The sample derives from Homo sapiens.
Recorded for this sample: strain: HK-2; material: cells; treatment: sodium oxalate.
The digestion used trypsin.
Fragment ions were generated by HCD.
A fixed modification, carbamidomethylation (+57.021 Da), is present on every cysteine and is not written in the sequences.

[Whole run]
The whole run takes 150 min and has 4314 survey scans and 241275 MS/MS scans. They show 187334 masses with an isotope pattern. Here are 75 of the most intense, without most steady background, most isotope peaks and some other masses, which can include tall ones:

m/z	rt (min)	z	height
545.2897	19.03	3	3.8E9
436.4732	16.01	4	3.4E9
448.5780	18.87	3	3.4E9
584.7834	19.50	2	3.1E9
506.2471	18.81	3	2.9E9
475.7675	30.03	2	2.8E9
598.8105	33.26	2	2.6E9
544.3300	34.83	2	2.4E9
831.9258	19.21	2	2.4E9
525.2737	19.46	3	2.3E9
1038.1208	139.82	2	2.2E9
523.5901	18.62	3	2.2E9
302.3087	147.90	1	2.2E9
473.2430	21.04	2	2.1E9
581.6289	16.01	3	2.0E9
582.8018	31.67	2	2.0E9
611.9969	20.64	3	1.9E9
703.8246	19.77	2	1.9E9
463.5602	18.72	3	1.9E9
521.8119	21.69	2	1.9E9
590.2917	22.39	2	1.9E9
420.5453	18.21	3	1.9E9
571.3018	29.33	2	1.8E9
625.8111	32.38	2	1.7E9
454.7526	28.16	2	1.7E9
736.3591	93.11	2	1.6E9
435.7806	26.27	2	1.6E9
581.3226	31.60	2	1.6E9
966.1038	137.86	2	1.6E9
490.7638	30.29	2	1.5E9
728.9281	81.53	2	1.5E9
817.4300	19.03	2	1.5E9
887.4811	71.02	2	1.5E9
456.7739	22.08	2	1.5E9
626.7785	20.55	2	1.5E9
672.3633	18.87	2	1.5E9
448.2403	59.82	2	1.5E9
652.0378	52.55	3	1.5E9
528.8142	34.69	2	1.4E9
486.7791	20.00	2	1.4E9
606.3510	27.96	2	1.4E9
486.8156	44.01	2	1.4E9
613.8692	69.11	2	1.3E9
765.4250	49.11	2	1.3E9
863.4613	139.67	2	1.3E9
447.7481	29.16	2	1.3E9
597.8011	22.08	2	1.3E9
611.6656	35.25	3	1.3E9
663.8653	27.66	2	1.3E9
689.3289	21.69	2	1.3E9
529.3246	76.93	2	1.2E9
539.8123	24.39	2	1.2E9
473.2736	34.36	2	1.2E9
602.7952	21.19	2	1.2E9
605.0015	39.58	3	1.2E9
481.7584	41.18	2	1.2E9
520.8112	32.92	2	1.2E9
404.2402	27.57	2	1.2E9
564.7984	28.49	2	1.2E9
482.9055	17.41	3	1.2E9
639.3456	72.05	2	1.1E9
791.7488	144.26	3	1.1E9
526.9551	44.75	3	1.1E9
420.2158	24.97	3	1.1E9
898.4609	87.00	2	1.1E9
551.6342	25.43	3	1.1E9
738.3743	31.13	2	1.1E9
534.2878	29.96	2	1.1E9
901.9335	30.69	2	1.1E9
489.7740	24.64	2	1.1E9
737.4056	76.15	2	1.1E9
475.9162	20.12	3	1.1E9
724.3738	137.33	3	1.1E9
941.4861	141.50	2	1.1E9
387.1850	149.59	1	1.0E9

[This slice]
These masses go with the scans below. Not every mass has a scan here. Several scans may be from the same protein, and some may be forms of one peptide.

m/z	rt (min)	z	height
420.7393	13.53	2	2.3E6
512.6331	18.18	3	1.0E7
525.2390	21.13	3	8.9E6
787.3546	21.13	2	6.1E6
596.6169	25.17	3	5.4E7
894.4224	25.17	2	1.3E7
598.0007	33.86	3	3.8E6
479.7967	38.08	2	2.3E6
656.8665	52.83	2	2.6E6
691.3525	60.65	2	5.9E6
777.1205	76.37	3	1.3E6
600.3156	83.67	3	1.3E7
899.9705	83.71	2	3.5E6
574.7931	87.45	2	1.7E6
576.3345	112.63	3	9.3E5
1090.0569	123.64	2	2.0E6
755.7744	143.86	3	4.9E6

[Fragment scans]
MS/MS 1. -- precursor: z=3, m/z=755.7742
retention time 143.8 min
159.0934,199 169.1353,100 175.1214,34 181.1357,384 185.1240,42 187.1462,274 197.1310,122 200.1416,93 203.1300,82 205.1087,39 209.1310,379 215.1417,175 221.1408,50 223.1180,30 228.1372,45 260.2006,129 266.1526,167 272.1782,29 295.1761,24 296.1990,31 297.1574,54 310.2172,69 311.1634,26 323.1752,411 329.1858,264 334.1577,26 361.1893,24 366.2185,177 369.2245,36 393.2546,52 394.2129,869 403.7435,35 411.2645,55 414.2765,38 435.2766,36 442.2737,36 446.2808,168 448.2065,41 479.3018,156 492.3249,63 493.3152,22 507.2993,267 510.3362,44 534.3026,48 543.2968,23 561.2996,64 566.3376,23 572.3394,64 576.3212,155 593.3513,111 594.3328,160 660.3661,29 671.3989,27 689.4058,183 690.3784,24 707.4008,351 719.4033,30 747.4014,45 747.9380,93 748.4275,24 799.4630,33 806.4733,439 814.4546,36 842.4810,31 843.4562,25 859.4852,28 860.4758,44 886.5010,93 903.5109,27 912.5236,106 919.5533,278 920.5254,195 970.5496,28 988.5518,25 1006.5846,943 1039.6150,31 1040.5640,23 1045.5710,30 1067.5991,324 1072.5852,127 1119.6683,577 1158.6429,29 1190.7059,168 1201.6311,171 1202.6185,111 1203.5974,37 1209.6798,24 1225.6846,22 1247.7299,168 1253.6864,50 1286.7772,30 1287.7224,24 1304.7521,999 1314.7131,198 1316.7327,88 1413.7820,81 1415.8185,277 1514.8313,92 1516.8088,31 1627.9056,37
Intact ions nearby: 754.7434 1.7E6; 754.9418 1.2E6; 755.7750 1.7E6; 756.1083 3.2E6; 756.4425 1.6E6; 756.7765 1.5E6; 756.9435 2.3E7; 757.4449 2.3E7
Peptide matches: {"TLNIPVLTVIEWSQVHFLR": "99%"}
Protein: Lysosome membrane protein 2 (SCARB2, Q14108)
Ions assigned: y1 at 175.12 | y3 at 435.28 | y4 at 572.34 | y6 at 799.46 | y7 at 886.50 | y8 at 1072.59 | y9 at 1201.63 | y10 at 1314.71 | y11 at 1413.78 | y11++ at 707.40 | y12 at 1514.83 | y13 at 1627.91 | y13++ at 814.45 | y15++ at 912.52 | b2 at 215.14 | b3 at 329.19 | b4 at 442.27 | y15-H2O++ at 903.51 | b2-H2O at 197.13 | a2 at 187.15 | a4 at 414.28 | imm(W) at 159.09

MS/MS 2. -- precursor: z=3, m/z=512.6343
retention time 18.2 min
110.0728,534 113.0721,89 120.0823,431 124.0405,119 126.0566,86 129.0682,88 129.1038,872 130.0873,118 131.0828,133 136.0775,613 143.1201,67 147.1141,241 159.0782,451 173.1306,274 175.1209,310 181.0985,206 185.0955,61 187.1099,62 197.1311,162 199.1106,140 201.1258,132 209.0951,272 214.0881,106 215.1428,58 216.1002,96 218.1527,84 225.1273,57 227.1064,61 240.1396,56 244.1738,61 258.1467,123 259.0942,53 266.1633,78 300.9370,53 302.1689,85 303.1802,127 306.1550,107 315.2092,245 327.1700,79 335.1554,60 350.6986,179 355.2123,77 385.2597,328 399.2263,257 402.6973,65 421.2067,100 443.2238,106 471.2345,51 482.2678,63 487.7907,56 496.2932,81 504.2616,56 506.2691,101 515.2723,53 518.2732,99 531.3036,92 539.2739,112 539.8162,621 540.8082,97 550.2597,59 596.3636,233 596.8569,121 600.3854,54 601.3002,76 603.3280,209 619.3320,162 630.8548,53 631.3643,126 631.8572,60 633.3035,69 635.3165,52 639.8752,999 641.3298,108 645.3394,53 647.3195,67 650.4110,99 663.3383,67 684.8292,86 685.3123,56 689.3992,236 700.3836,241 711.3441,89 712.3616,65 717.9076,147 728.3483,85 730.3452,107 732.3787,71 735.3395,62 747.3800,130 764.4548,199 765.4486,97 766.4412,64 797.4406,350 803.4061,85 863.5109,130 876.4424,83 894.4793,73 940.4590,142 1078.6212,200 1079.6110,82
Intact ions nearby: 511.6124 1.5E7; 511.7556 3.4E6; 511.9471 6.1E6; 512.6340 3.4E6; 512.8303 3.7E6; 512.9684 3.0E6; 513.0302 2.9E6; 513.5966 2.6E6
Peptide matches: {"TGVSISQVNHKPLR": "99%"}
Protein: Flotillin-1 (FLOT1, O75955)
Ions assigned: y1 at 175.12 | y3 at 385.26 | y5 at 650.41 | y6 at 764.45 | y7 at 863.51 | y8++ at 496.29 | y9 at 1078.62 | y9++ at 539.82 | y10++ at 596.36 | y11++ at 639.88 | y12++ at 689.40 | y13++ at 717.91 | b2 at 159.08 | b3 at 258.15 | y8-NH3++ at 487.79 | y9-NH3++ at 531.30 | y11-H2O++ at 630.85 | y11-NH3++ at 631.36 | b3-H2O at 240.14 | b4-H2O at 327.17 | a2 at 131.08 | imm(H) at 110.07

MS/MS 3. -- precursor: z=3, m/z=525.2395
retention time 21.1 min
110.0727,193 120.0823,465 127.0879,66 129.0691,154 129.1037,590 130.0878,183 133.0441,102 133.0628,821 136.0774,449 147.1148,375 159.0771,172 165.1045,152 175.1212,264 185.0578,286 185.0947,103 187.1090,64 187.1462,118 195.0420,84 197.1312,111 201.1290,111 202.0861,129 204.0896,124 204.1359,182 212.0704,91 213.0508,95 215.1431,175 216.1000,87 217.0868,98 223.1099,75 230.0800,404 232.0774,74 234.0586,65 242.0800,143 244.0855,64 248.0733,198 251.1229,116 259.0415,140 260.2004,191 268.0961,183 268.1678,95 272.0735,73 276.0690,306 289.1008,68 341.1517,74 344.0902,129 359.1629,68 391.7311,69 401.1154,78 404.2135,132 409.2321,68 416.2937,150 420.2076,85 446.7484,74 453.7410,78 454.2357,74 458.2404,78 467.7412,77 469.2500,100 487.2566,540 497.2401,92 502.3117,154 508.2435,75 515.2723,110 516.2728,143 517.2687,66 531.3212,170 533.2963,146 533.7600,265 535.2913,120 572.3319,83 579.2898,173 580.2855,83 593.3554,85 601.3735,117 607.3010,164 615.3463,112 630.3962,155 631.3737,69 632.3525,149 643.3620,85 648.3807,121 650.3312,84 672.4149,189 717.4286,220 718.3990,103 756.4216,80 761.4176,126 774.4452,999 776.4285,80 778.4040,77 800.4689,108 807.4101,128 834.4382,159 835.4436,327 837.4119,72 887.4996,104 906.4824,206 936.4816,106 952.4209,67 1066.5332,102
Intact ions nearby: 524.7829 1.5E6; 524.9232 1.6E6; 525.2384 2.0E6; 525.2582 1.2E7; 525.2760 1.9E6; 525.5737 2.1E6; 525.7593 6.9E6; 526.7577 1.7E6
Peptide matches: {"DNMFCAGYKPGEGK": "99%"}
Protein: Prothrombin (F2, P00735, Bos taurus), a common contaminant
Ions assigned: y1 at 147.11 | y2 at 204.14 | y5 at 487.26 | y6 at 615.35 | y7 at 778.40 | y8 at 835.44 | y9 at 906.48 | y9++ at 453.74 | y10++ at 533.76 | y11++ at 607.30 | b2 at 230.08 | y1-H2O at 129.10 | y1-NH3 at 130.09 | y2-NH3 at 187.11 | y5-H2O at 469.25 | b2-H2O at 212.07 | b2-NH3 at 213.05 | b3-NH3 at 344.09 | a2 at 202.09 | CAG internal at 289.10 | PGEG internal at 341.15 | imm(F) at 120.08 | imm(C(cam)) at 133.04 | imm(Y) at 136.08

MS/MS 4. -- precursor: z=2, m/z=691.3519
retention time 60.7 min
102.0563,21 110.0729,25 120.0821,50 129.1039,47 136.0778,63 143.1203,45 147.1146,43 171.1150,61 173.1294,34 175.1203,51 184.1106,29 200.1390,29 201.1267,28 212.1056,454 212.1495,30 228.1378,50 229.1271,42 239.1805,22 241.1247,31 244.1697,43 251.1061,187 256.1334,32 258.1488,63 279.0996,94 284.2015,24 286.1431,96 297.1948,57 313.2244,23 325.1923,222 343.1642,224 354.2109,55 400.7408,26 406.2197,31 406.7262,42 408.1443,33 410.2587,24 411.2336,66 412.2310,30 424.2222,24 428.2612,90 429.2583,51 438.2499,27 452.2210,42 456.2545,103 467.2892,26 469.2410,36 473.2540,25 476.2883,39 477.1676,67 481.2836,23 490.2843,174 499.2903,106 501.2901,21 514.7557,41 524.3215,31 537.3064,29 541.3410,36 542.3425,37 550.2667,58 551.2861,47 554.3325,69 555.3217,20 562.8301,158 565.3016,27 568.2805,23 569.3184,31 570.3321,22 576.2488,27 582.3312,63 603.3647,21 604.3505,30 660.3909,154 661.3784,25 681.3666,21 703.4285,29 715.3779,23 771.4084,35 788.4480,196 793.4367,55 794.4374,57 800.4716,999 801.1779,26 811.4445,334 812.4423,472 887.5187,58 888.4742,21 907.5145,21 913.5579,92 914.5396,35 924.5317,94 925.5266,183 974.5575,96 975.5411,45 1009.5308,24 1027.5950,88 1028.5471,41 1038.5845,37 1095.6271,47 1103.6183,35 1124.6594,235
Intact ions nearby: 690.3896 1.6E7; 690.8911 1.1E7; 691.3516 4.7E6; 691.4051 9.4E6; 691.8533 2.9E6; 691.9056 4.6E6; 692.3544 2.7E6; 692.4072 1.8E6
Peptide matches: {"DYESVQGLPAFR": "99%"}
Protein: Lysosome membrane protein 2 (SCARB2, Q14108)
Ions assigned: y1 at 175.12 | y4 at 490.28 | y5 at 603.36 | y6 at 660.39 | y7 at 788.45 | y8 at 887.52 | y9 at 974.56 | b2 at 279.10 | b3 at 408.14 | y4-NH3 at 473.25 | b4-H2O at 477.17 | a2 at 251.11 | imm(E) at 102.06 | imm(F) at 120.08 | imm(Y) at 136.08

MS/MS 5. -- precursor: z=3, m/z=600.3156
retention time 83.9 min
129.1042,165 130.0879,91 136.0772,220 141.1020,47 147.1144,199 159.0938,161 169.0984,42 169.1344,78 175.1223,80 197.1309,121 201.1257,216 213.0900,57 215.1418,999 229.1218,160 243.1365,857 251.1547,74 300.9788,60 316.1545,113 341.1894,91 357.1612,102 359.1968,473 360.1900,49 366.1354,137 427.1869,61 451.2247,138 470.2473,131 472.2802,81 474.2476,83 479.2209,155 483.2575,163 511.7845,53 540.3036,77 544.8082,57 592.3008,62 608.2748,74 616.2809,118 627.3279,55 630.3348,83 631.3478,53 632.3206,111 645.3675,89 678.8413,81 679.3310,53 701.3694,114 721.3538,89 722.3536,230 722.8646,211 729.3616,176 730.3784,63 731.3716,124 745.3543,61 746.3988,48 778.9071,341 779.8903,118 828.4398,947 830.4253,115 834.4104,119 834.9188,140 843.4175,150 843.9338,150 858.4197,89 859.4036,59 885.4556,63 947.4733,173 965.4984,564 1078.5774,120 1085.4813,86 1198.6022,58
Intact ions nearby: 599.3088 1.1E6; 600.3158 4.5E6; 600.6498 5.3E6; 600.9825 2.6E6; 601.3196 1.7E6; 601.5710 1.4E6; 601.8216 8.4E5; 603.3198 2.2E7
Peptide matches: {"IELSDYIHPVCLPDK": "99%"}
Protein: Prothrombin (F2, P00735, Bos taurus), a common contaminant
Ions assigned: y1 at 147.11 | y3 at 359.20 | y4 at 472.28 | y5 at 632.32 | y6 at 731.37 | y7 at 828.44 | y8 at 965.50 | y8++ at 483.26 | y9 at 1078.58 | y11++ at 678.84 | y12++ at 722.35 | y13++ at 778.91 | y14++ at 843.42 | b2 at 243.14 | b6 at 721.35 | y1-H2O at 129.10 | y1-NH3 at 130.09 | y3-H2O at 341.19 | y8-H2O at 947.47 | y8-H2O++ at 474.25 | y14-H2O++ at 834.41 | y14-NH3++ at 834.92 | a2 at 215.14 | PV-CO internal at 169.13 | PV internal at 197.13 | LS internal at 201.13 | PD internal at 213.09 | IH internal at 251.15 | LSD internal at 316.15 | PVC internal at 357.16 | SDY internal at 366.14 | PVCL internal at 470.25 | LSDY internal at 479.22 | imm(Y) at 136.08

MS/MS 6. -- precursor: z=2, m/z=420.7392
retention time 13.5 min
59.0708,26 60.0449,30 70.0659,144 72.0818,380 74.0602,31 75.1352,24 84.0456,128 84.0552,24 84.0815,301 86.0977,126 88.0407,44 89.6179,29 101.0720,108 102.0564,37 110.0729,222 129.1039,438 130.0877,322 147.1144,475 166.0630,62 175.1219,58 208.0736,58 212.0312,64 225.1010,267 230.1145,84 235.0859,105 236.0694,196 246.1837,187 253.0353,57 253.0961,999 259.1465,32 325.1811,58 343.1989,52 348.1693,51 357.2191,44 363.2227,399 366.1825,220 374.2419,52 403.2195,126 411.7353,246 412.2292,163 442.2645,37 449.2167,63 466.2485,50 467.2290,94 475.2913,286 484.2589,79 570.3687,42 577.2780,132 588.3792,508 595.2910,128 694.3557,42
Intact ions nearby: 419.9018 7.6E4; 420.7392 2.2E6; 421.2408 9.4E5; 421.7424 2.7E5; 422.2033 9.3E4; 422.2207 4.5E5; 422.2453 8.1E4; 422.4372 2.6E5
Peptide matches: {"DHLTQVK": "99%"}
Protein: Enoyl-CoA hydratase, mitochondrial (ECHS1, P30084)
Ions assigned: y1 at 147.11 | y2 at 246.18 | y3 at 374.24 | y4 at 475.29 | y5 at 588.38 | y6++ at 363.22 | b2 at 253.10 | b3 at 366.18 | b4 at 467.23 | b5 at 595.29 | b6 at 694.36 | y1-H2O at 129.10 | y1-NH3 at 130.09 | y3-NH3 at 357.22 | y5-H2O at 570.37 | b2-H2O at 235.09 | b3-H2O at 348.17 | b4-H2O at 449.22 | b5-H2O at 577.28 | a1 at 88.04 | a2 at 225.10 | p-H2O++ at 411.74 | p-NH3++ at 412.23 | TQ internal at 230.11 | LTQ internal at 343.20 | imm(V) at 72.08 | imm(T) at 74.06 | imm(Q-NH3) at 84.05 | imm(K-NH3) at 84.08 | imm(L/I) at 86.10 | imm(Q) at 101.07 | imm(H) at 110.07

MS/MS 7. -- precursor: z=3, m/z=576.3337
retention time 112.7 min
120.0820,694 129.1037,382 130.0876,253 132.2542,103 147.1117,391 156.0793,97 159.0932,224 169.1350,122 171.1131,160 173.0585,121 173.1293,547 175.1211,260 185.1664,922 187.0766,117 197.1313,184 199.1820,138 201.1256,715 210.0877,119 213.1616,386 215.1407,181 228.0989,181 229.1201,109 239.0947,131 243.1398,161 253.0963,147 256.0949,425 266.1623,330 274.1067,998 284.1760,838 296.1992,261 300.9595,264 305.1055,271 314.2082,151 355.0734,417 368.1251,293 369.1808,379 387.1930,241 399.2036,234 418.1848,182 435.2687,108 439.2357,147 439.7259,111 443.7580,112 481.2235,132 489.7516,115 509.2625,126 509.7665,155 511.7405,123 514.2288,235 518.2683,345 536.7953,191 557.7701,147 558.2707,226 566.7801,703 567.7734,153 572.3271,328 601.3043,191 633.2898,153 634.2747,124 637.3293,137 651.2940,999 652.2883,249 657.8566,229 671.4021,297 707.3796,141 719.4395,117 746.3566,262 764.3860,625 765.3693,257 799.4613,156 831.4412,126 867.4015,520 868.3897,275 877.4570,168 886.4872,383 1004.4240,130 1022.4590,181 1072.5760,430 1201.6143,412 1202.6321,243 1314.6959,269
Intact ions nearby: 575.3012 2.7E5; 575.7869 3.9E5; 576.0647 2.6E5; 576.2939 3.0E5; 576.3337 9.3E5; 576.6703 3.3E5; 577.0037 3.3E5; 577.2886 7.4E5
Compared with scan 1, this peptide measures about 538.32 Da lighter. Recurring here: scan 1's y1, y3, y4, y6, y7, y8, y9 and y10.
Peptide matches: {"VLTVIEWSQVHFLR": "99%"}
Protein: Lysosome membrane protein 2 (SCARB2, Q14108)
Ions assigned: y1 at 175.12 | y3 at 435.27 | y4 at 572.33 | y5 at 671.40 | y6 at 799.46 | y7 at 886.49 | y8 at 1072.58 | y8++ at 536.80 | y9 at 1201.61 | y9++ at 601.30 | y10 at 1314.70 | y10++ at 657.86 | y11++ at 707.38 | b2 at 213.16 | b3 at 314.21 | b3-H2O at 296.20 | a2 at 185.17 | imm(F) at 120.08 | imm(W) at 159.09

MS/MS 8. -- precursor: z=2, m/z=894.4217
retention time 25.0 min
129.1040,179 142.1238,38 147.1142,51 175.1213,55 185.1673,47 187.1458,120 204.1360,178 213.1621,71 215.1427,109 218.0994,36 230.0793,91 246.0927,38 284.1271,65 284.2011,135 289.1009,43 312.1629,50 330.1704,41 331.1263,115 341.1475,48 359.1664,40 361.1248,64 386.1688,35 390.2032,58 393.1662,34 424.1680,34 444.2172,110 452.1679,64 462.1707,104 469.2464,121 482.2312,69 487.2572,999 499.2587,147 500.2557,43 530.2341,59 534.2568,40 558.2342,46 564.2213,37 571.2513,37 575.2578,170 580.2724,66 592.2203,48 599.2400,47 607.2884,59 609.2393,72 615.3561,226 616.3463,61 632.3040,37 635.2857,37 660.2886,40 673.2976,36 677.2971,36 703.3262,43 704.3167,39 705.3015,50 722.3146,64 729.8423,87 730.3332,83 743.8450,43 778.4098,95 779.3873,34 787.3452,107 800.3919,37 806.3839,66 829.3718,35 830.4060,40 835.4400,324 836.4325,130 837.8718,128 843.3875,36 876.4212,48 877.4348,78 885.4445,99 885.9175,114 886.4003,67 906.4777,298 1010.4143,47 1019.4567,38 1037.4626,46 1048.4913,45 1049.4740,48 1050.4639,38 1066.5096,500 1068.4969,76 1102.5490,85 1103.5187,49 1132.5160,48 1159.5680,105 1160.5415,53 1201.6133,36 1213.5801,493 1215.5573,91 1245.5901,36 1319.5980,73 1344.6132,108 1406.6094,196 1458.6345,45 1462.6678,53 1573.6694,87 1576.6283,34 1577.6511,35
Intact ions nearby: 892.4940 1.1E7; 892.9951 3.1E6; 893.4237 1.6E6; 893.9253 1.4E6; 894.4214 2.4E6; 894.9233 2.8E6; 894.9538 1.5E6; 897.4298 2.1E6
Against scan 3, the neutral mass is about 214.13 Da heavier. Shared peaks include scan 3's y1, y2, y5, y6, y7, y8, y9 and y11++. Shifted by that mass: scan 3's b2 to 444.22 (b4 here).
Peptide matches: {"ITDNMFCAGYKPGEGK": "99%"}
Protein: Prothrombin (F2, P00735, Bos taurus), a common contaminant
Ions assigned: y1 at 147.11 | y2 at 204.14 | y4 at 390.20 | y5 at 487.26 | y6 at 615.36 | y7 at 778.41 | y8 at 835.44 | y9 at 906.48 | y10 at 1066.51 | y11 at 1213.58 | y11++ at 607.29 | y12 at 1344.61 | y13 at 1458.63 | y13++ at 729.84 | y14 at 1573.67 | y14++ at 787.35 | y15++ at 837.87 | b2 at 215.14 | b3 at 330.17 | b4 at 444.22 | b5 at 575.26 | b6 at 722.31 | b9 at 1010.41 | y1-H2O at 129.10 | y5-H2O at 469.25 | y10-H2O at 1048.49 | y10-NH3 at 1049.47 | y15-NH3++ at 829.37 | b3-H2O at 312.16 | b5-NH3 at 558.23 | b6-H2O at 704.32 | b6-NH3 at 705.30 | a2 at 187.15 | p-NH3++ at 885.92 | NM-CO internal at 218.10 | DN internal at 230.08 | NM internal at 246.09 | PGE internal at 284.13 | CAG internal at 289.10 | TDN internal at 331.13 | PGEG internal at 341.15 | NMF internal at 393.17 | CAGY internal at 452.17 | TDNM internal at 462.17

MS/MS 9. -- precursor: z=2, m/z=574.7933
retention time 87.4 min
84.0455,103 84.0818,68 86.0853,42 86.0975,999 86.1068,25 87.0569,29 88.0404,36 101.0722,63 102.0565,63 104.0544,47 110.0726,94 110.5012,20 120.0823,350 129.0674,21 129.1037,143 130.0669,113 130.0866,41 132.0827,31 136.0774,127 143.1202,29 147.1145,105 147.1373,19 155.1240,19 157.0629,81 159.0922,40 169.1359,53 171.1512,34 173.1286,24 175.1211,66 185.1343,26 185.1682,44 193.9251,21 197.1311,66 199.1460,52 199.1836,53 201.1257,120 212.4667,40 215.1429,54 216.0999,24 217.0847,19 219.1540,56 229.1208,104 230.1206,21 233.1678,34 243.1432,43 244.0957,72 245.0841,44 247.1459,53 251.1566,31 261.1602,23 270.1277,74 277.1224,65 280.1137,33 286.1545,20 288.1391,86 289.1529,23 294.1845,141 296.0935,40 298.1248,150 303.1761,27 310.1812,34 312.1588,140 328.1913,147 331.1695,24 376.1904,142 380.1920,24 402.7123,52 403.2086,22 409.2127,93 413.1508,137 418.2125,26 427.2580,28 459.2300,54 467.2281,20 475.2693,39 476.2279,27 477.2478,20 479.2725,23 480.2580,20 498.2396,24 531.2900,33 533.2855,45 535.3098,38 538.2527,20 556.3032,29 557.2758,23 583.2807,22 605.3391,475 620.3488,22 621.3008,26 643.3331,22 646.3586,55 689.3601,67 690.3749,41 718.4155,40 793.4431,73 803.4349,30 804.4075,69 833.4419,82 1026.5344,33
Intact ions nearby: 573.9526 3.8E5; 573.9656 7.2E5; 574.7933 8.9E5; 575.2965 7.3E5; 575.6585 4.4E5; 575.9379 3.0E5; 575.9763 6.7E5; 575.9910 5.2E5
Peptide matches: {"EWDIPVDFK": "99%"}
Protein: Pre-mRNA-processing factor 17 (CDC40, O60508)
Ions assigned: y1 at 147.11 | y2 at 294.18 | y3 at 409.21 | y5 at 605.34 | y5++ at 303.18 | y6 at 718.42 | y7 at 833.44 | y1-H2O at 129.10 | y1-NH3 at 130.09 | b2-H2O at 298.12 | b3-H2O at 413.15 | a1 at 102.06 | a2 at 288.14 | PVD internal at 312.16 | PVDF internal at 459.23 | imm(E-H2O) at 84.05 | imm(K-NH3) at 84.08 | imm(L/I) at 86.10 | imm(D) at 88.04 | imm(F) at 120.08 | imm(W) at 159.09

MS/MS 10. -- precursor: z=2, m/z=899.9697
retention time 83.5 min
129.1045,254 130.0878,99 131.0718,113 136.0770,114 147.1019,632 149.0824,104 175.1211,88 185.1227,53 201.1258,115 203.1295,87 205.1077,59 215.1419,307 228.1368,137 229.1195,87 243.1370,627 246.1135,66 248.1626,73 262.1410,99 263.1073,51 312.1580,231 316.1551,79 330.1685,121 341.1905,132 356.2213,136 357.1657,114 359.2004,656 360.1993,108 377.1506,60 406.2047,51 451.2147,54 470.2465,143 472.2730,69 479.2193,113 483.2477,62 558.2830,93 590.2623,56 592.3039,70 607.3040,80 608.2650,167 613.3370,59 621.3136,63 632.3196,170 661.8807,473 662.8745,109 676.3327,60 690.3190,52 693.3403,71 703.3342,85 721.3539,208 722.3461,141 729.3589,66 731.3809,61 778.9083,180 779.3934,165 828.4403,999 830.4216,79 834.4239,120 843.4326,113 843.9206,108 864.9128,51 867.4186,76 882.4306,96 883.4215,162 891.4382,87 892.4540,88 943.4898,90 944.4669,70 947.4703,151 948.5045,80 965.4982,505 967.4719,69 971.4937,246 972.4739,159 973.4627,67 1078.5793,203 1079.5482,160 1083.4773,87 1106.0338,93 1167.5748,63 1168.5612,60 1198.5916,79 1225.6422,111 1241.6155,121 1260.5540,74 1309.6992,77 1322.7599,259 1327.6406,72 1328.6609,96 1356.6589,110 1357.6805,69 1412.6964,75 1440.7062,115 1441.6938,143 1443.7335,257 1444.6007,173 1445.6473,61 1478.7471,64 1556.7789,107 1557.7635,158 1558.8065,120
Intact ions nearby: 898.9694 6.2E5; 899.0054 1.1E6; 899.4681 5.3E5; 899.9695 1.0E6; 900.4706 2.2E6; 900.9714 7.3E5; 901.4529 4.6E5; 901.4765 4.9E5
Same neutral mass as scan 5, in a different charge state and at about the same time. Recurring here: scan 5's y4, y5, y6, y7, y8, y8++, y9 and y12++.
Peptide matches: {"IELSDYIHPVCLPDK": "99%"}
Protein: Prothrombin (F2, P00735, Bos taurus), a common contaminant
Ions assigned: y2 at 262.14 | y4 at 472.27 | y5 at 632.32 | y6 at 731.38 | y7 at 828.44 | y8 at 965.50 | y8++ at 483.25 | y9 at 1078.58 | y10 at 1241.62 | y10++ at 621.31 | y11 at 1356.66 | y12++ at 722.35 | y13 at 1556.78 | b2 at 243.14 | b3 at 356.22 | b5 at 558.28 | b6 at 721.35 | b7 at 834.42 | b8 at 971.49 | b11 at 1327.64 | b12 at 1440.71 | y1-H2O at 129.10 | y1-NH3 at 130.09 | y7-NH3++ at 406.20 | y8-H2O at 947.47 | b6-H2O at 703.33 | a2 at 215.14 | a8 at 943.49 | p-NH3++ at 891.44 | ELS-H2O internal at 312.16 | ELS internal at 330.17 | PVCL internal at 470.25 | LSDY internal at 479.22 | imm(Y) at 136.08

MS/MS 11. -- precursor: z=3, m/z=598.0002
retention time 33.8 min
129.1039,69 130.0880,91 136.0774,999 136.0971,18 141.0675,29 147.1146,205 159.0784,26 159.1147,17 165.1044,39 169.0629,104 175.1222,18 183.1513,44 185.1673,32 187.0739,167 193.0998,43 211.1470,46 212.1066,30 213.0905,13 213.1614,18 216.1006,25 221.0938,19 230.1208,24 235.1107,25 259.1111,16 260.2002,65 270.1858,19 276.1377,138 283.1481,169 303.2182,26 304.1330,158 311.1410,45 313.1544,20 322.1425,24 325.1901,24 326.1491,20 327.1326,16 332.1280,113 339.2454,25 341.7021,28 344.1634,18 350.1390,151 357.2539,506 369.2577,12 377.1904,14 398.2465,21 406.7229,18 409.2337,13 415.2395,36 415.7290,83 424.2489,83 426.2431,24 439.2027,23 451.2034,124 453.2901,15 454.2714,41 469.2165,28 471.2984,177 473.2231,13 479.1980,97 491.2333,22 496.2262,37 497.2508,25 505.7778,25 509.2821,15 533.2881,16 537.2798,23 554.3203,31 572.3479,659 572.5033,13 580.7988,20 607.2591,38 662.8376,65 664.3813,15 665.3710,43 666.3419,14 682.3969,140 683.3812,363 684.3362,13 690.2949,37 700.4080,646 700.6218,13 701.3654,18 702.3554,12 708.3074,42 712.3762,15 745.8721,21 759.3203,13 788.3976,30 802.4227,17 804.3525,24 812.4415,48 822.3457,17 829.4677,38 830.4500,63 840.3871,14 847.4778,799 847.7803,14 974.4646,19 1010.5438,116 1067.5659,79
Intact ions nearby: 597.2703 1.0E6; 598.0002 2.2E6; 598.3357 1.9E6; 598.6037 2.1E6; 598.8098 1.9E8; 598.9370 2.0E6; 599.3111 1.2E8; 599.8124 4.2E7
Peptide matches: {"LVGVVPGPVGEPADSDKR": "70%"}
Protein: Probable cysteine--tRNA ligase, mitochondrial (CARS2, Q9HA77), if the peptide is right
Ions assigned: y1 at 175.12 | y2 at 303.22 | y7 at 788.40 | y9 at 974.46 | y10++ at 537.28 | y13++ at 662.84 | y14++ at 712.38 | b2 at 213.16 | b3 at 270.19 | b4 at 369.26 | a2 at 185.17

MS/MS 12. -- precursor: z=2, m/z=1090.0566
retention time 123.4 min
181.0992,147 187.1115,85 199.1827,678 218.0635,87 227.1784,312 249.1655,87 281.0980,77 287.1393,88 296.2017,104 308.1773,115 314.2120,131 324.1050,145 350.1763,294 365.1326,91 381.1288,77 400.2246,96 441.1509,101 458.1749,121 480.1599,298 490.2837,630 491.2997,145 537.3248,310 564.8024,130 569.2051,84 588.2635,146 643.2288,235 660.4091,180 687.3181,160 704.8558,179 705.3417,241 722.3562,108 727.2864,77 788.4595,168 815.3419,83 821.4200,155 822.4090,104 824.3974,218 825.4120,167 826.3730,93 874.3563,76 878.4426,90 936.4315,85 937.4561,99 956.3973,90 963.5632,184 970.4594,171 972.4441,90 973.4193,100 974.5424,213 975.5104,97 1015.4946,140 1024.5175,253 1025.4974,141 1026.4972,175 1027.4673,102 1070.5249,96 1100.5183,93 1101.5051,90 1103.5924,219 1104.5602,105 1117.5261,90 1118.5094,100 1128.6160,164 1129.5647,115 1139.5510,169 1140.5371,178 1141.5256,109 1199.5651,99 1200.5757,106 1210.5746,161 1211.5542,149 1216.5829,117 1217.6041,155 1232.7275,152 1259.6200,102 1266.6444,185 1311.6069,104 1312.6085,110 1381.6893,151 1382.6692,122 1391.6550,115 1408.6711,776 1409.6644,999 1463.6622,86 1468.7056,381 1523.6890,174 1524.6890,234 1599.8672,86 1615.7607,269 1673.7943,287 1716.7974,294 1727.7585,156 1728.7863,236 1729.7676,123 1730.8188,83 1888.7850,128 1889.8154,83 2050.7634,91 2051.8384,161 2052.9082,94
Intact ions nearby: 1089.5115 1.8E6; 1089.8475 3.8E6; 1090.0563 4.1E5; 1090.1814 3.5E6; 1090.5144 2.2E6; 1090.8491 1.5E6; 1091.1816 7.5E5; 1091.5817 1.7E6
Peptide matches: {"SVYITFSDYESVQGLPAFR": "99%"}
Protein: Lysosome membrane protein 2 (SCARB2, Q14108)
Ions assigned: y4 at 490.28 | y9 at 974.54 | y10 at 1103.59 | y11 at 1266.64 | y12 at 1381.69 | y13 at 1468.71 | y14 at 1615.76 | y15 at 1716.80 | b3 at 350.18 | b12 at 1391.66

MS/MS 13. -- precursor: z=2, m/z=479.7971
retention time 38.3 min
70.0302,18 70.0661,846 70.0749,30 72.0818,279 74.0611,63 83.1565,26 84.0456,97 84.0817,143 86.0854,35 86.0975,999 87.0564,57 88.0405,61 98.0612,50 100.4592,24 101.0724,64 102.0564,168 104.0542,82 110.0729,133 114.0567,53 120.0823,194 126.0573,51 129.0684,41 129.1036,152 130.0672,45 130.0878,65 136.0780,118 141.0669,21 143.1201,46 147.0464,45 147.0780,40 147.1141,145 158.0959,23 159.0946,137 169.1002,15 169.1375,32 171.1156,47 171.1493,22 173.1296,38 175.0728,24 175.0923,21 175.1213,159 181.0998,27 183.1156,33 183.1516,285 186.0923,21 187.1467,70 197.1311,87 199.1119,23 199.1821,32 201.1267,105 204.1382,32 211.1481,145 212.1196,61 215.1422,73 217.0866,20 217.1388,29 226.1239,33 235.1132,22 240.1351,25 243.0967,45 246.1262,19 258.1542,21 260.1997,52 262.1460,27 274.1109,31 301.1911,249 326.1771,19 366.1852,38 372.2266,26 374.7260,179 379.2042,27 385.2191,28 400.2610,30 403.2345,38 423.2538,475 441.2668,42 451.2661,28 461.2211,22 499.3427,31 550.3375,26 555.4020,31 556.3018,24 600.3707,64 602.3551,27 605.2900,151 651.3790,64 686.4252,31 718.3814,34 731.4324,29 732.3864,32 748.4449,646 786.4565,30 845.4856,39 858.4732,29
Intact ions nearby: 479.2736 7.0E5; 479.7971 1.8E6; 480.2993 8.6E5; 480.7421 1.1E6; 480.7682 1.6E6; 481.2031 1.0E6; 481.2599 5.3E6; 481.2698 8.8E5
Peptide matches: {"LPPTVYLR": "98%"}
Protein: Probable cysteine--tRNA ligase, mitochondrial (CARS2, Q9HA77)
Ions assigned: y1 at 175.12 | y3 at 451.27 | y4 at 550.34 | y5 at 651.38 | y6 at 748.44 | y6++ at 374.73 | y7 at 845.49 | y7++ at 423.25 | b2 at 211.15 | y1-NH3 at 158.10 | y6-NH3 at 731.43 | a2 at 183.15 | PT-CO internal at 171.12 | TV-CO internal at 173.13 | PT-H2O internal at 181.10 | TV-H2O internal at 183.12 | PT internal at 199.11 | TV internal at 201.13 | imm(P) at 70.07 | imm(V) at 72.08 | imm(T) at 74.06 | imm(L/I) at 86.10 | imm(Y) at 136.08

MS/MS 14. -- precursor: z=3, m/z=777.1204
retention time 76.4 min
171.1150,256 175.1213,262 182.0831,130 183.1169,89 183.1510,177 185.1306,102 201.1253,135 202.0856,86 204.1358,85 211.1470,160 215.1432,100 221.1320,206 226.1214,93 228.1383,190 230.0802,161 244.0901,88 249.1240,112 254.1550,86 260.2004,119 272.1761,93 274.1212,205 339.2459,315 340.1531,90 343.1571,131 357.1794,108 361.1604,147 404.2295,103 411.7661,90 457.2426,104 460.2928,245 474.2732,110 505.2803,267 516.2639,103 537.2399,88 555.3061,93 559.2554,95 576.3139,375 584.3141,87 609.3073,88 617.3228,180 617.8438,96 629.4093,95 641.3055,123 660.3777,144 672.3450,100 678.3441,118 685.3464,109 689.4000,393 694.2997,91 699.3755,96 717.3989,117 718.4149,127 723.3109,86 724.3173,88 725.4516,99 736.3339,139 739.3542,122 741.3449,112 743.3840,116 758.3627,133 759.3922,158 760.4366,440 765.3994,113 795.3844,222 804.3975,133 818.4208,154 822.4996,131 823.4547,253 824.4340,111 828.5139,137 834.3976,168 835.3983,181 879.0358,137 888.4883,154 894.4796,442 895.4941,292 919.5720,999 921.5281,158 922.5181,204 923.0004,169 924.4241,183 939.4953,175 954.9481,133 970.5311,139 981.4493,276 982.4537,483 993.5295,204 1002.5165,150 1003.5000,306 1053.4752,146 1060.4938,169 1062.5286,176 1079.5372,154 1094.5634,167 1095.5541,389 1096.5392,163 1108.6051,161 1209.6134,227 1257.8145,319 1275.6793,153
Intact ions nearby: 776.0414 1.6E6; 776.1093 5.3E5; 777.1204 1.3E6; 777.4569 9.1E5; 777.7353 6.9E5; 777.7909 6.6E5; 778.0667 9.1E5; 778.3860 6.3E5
Peptide matches: {"IGSNNSTTPTVPLKPPPPLTLGK": "90%"}
Protein: Integrator complex subunit 12 (INTS12, Q96CB8)
Ions assigned: y2 at 204.14 | y7 at 725.45 | y8 at 822.50 | y8++ at 411.77 | y9 at 919.57 | y9++ at 460.29 | y12 at 1257.81 | y12++ at 629.41 | y16++ at 828.51 | y17++ at 879.04 | y22++ at 1108.61 | b2 at 171.12 | y4-NH3++ at 201.13
Further peaks fit a co-eluting peptide: VQEQLSSLWEENQALATQTR (3+, m/z 777.74): y1 at 175.12 | b2 at 228.14 | b3 at 357.18 | y3 at 404.23 | y4 at 505.28 | y5 at 576.31 | y6 at 689.40 | y7 at 760.44

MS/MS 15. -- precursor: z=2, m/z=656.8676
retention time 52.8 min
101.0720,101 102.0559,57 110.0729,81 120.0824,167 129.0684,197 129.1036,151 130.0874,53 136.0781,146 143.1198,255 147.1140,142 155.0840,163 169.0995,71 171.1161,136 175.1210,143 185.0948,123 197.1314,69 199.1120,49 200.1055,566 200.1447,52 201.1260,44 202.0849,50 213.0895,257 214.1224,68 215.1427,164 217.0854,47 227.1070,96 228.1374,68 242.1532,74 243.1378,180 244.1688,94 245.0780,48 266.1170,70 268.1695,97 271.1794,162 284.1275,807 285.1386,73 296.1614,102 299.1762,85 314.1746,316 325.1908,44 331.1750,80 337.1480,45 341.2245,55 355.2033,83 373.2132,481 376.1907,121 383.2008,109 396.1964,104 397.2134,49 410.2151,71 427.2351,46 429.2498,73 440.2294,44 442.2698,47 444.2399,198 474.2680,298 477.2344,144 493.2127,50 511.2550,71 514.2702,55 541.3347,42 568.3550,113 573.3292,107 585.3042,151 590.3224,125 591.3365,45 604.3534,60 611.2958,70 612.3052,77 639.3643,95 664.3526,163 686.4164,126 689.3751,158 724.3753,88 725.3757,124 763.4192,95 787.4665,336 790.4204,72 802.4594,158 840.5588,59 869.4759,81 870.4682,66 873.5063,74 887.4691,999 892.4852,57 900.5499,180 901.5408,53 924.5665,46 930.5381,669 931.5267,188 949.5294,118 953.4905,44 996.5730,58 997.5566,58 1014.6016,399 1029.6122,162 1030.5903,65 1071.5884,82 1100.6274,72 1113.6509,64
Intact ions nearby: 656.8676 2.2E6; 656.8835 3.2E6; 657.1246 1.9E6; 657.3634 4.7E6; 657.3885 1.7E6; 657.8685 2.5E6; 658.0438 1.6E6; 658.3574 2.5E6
Peptide matches: {"DPAVGAIVLTGGDK": "99%"}
Protein: Enoyl-CoA hydratase, mitochondrial (ECHS1, P30084)
Ions assigned: y1 at 147.11 | y4 at 376.19 | y5 at 477.23 | y6 at 590.32 | y7 at 689.38 | y8 at 802.46 | y9 at 873.51 | y10 at 930.54 | y11 at 1029.61 | y12 at 1100.63 | b2 at 213.09 | b3 at 284.13 | b4 at 383.20 | b6 at 511.26 | y1-H2O at 129.10 | y1-NH3 at 130.09 | b3-H2O at 266.12 | a2 at 185.09 | a4 at 355.20 | AVG internal at 228.14 | GAI internal at 242.15 | PAV internal at 268.17 | AVGA internal at 299.18 | PAVG internal at 325.19

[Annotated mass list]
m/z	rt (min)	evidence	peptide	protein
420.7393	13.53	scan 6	DHLTQVK	ECHS1
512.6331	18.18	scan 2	TGVSISQVNHKPLR	FLOT1
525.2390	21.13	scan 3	DNMFCAGYKPGEGK	F2 of Bos taurus, a contaminant
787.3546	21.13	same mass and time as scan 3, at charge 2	DNMFCAGYKPGEGK	F2 of Bos taurus, a contaminant
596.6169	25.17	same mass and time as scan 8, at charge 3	ITDNMFCAGYKPGEGK	F2 of Bos taurus, a contaminant
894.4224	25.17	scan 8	ITDNMFCAGYKPGEGK	F2 of Bos taurus, a contaminant
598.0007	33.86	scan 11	LVGVVPGPVGEPADSDKR (uncertain)	CARS2, if the peptide is right
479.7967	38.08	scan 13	LPPTVYLR	CARS2
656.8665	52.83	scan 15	DPAVGAIVLTGGDK	ECHS1
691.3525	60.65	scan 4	DYESVQGLPAFR	SCARB2
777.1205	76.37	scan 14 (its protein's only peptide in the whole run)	IGSNNSTTPTVPLKPPPPLTLGK	INTS12 (rests on one peptide)
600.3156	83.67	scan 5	IELSDYIHPVCLPDK	F2 of Bos taurus, a contaminant
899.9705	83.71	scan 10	IELSDYIHPVCLPDK	F2 of Bos taurus, a contaminant
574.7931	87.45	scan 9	EWDIPVDFK	CDC40
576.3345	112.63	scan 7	VLTVIEWSQVHFLR	SCARB2
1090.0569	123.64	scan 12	SVYITFSDYESVQGLPAFR	SCARB2
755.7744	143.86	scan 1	TLNIPVLTVIEWSQVHFLR	SCARB2

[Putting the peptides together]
- Scans 1, 4, 7 and 12: 4 peptides of Lysosome membrane protein 2 (SCARB2, Q14108). These scans cover residues 135-153 and 276-294 of its 478 residues.
- Scans 3, 5, 8 and 10: 3 peptides of Prothrombin (F2, P00735, Bos taurus), a common contaminant. These scans cover residues 475-489 and 547-562 of its 625 residues.
- Scans 6 and 15: 2 peptides of Enoyl-CoA hydratase, mitochondrial (ECHS1, P30084). These scans cover residues 79-92 and 121-127 of its 290 residues.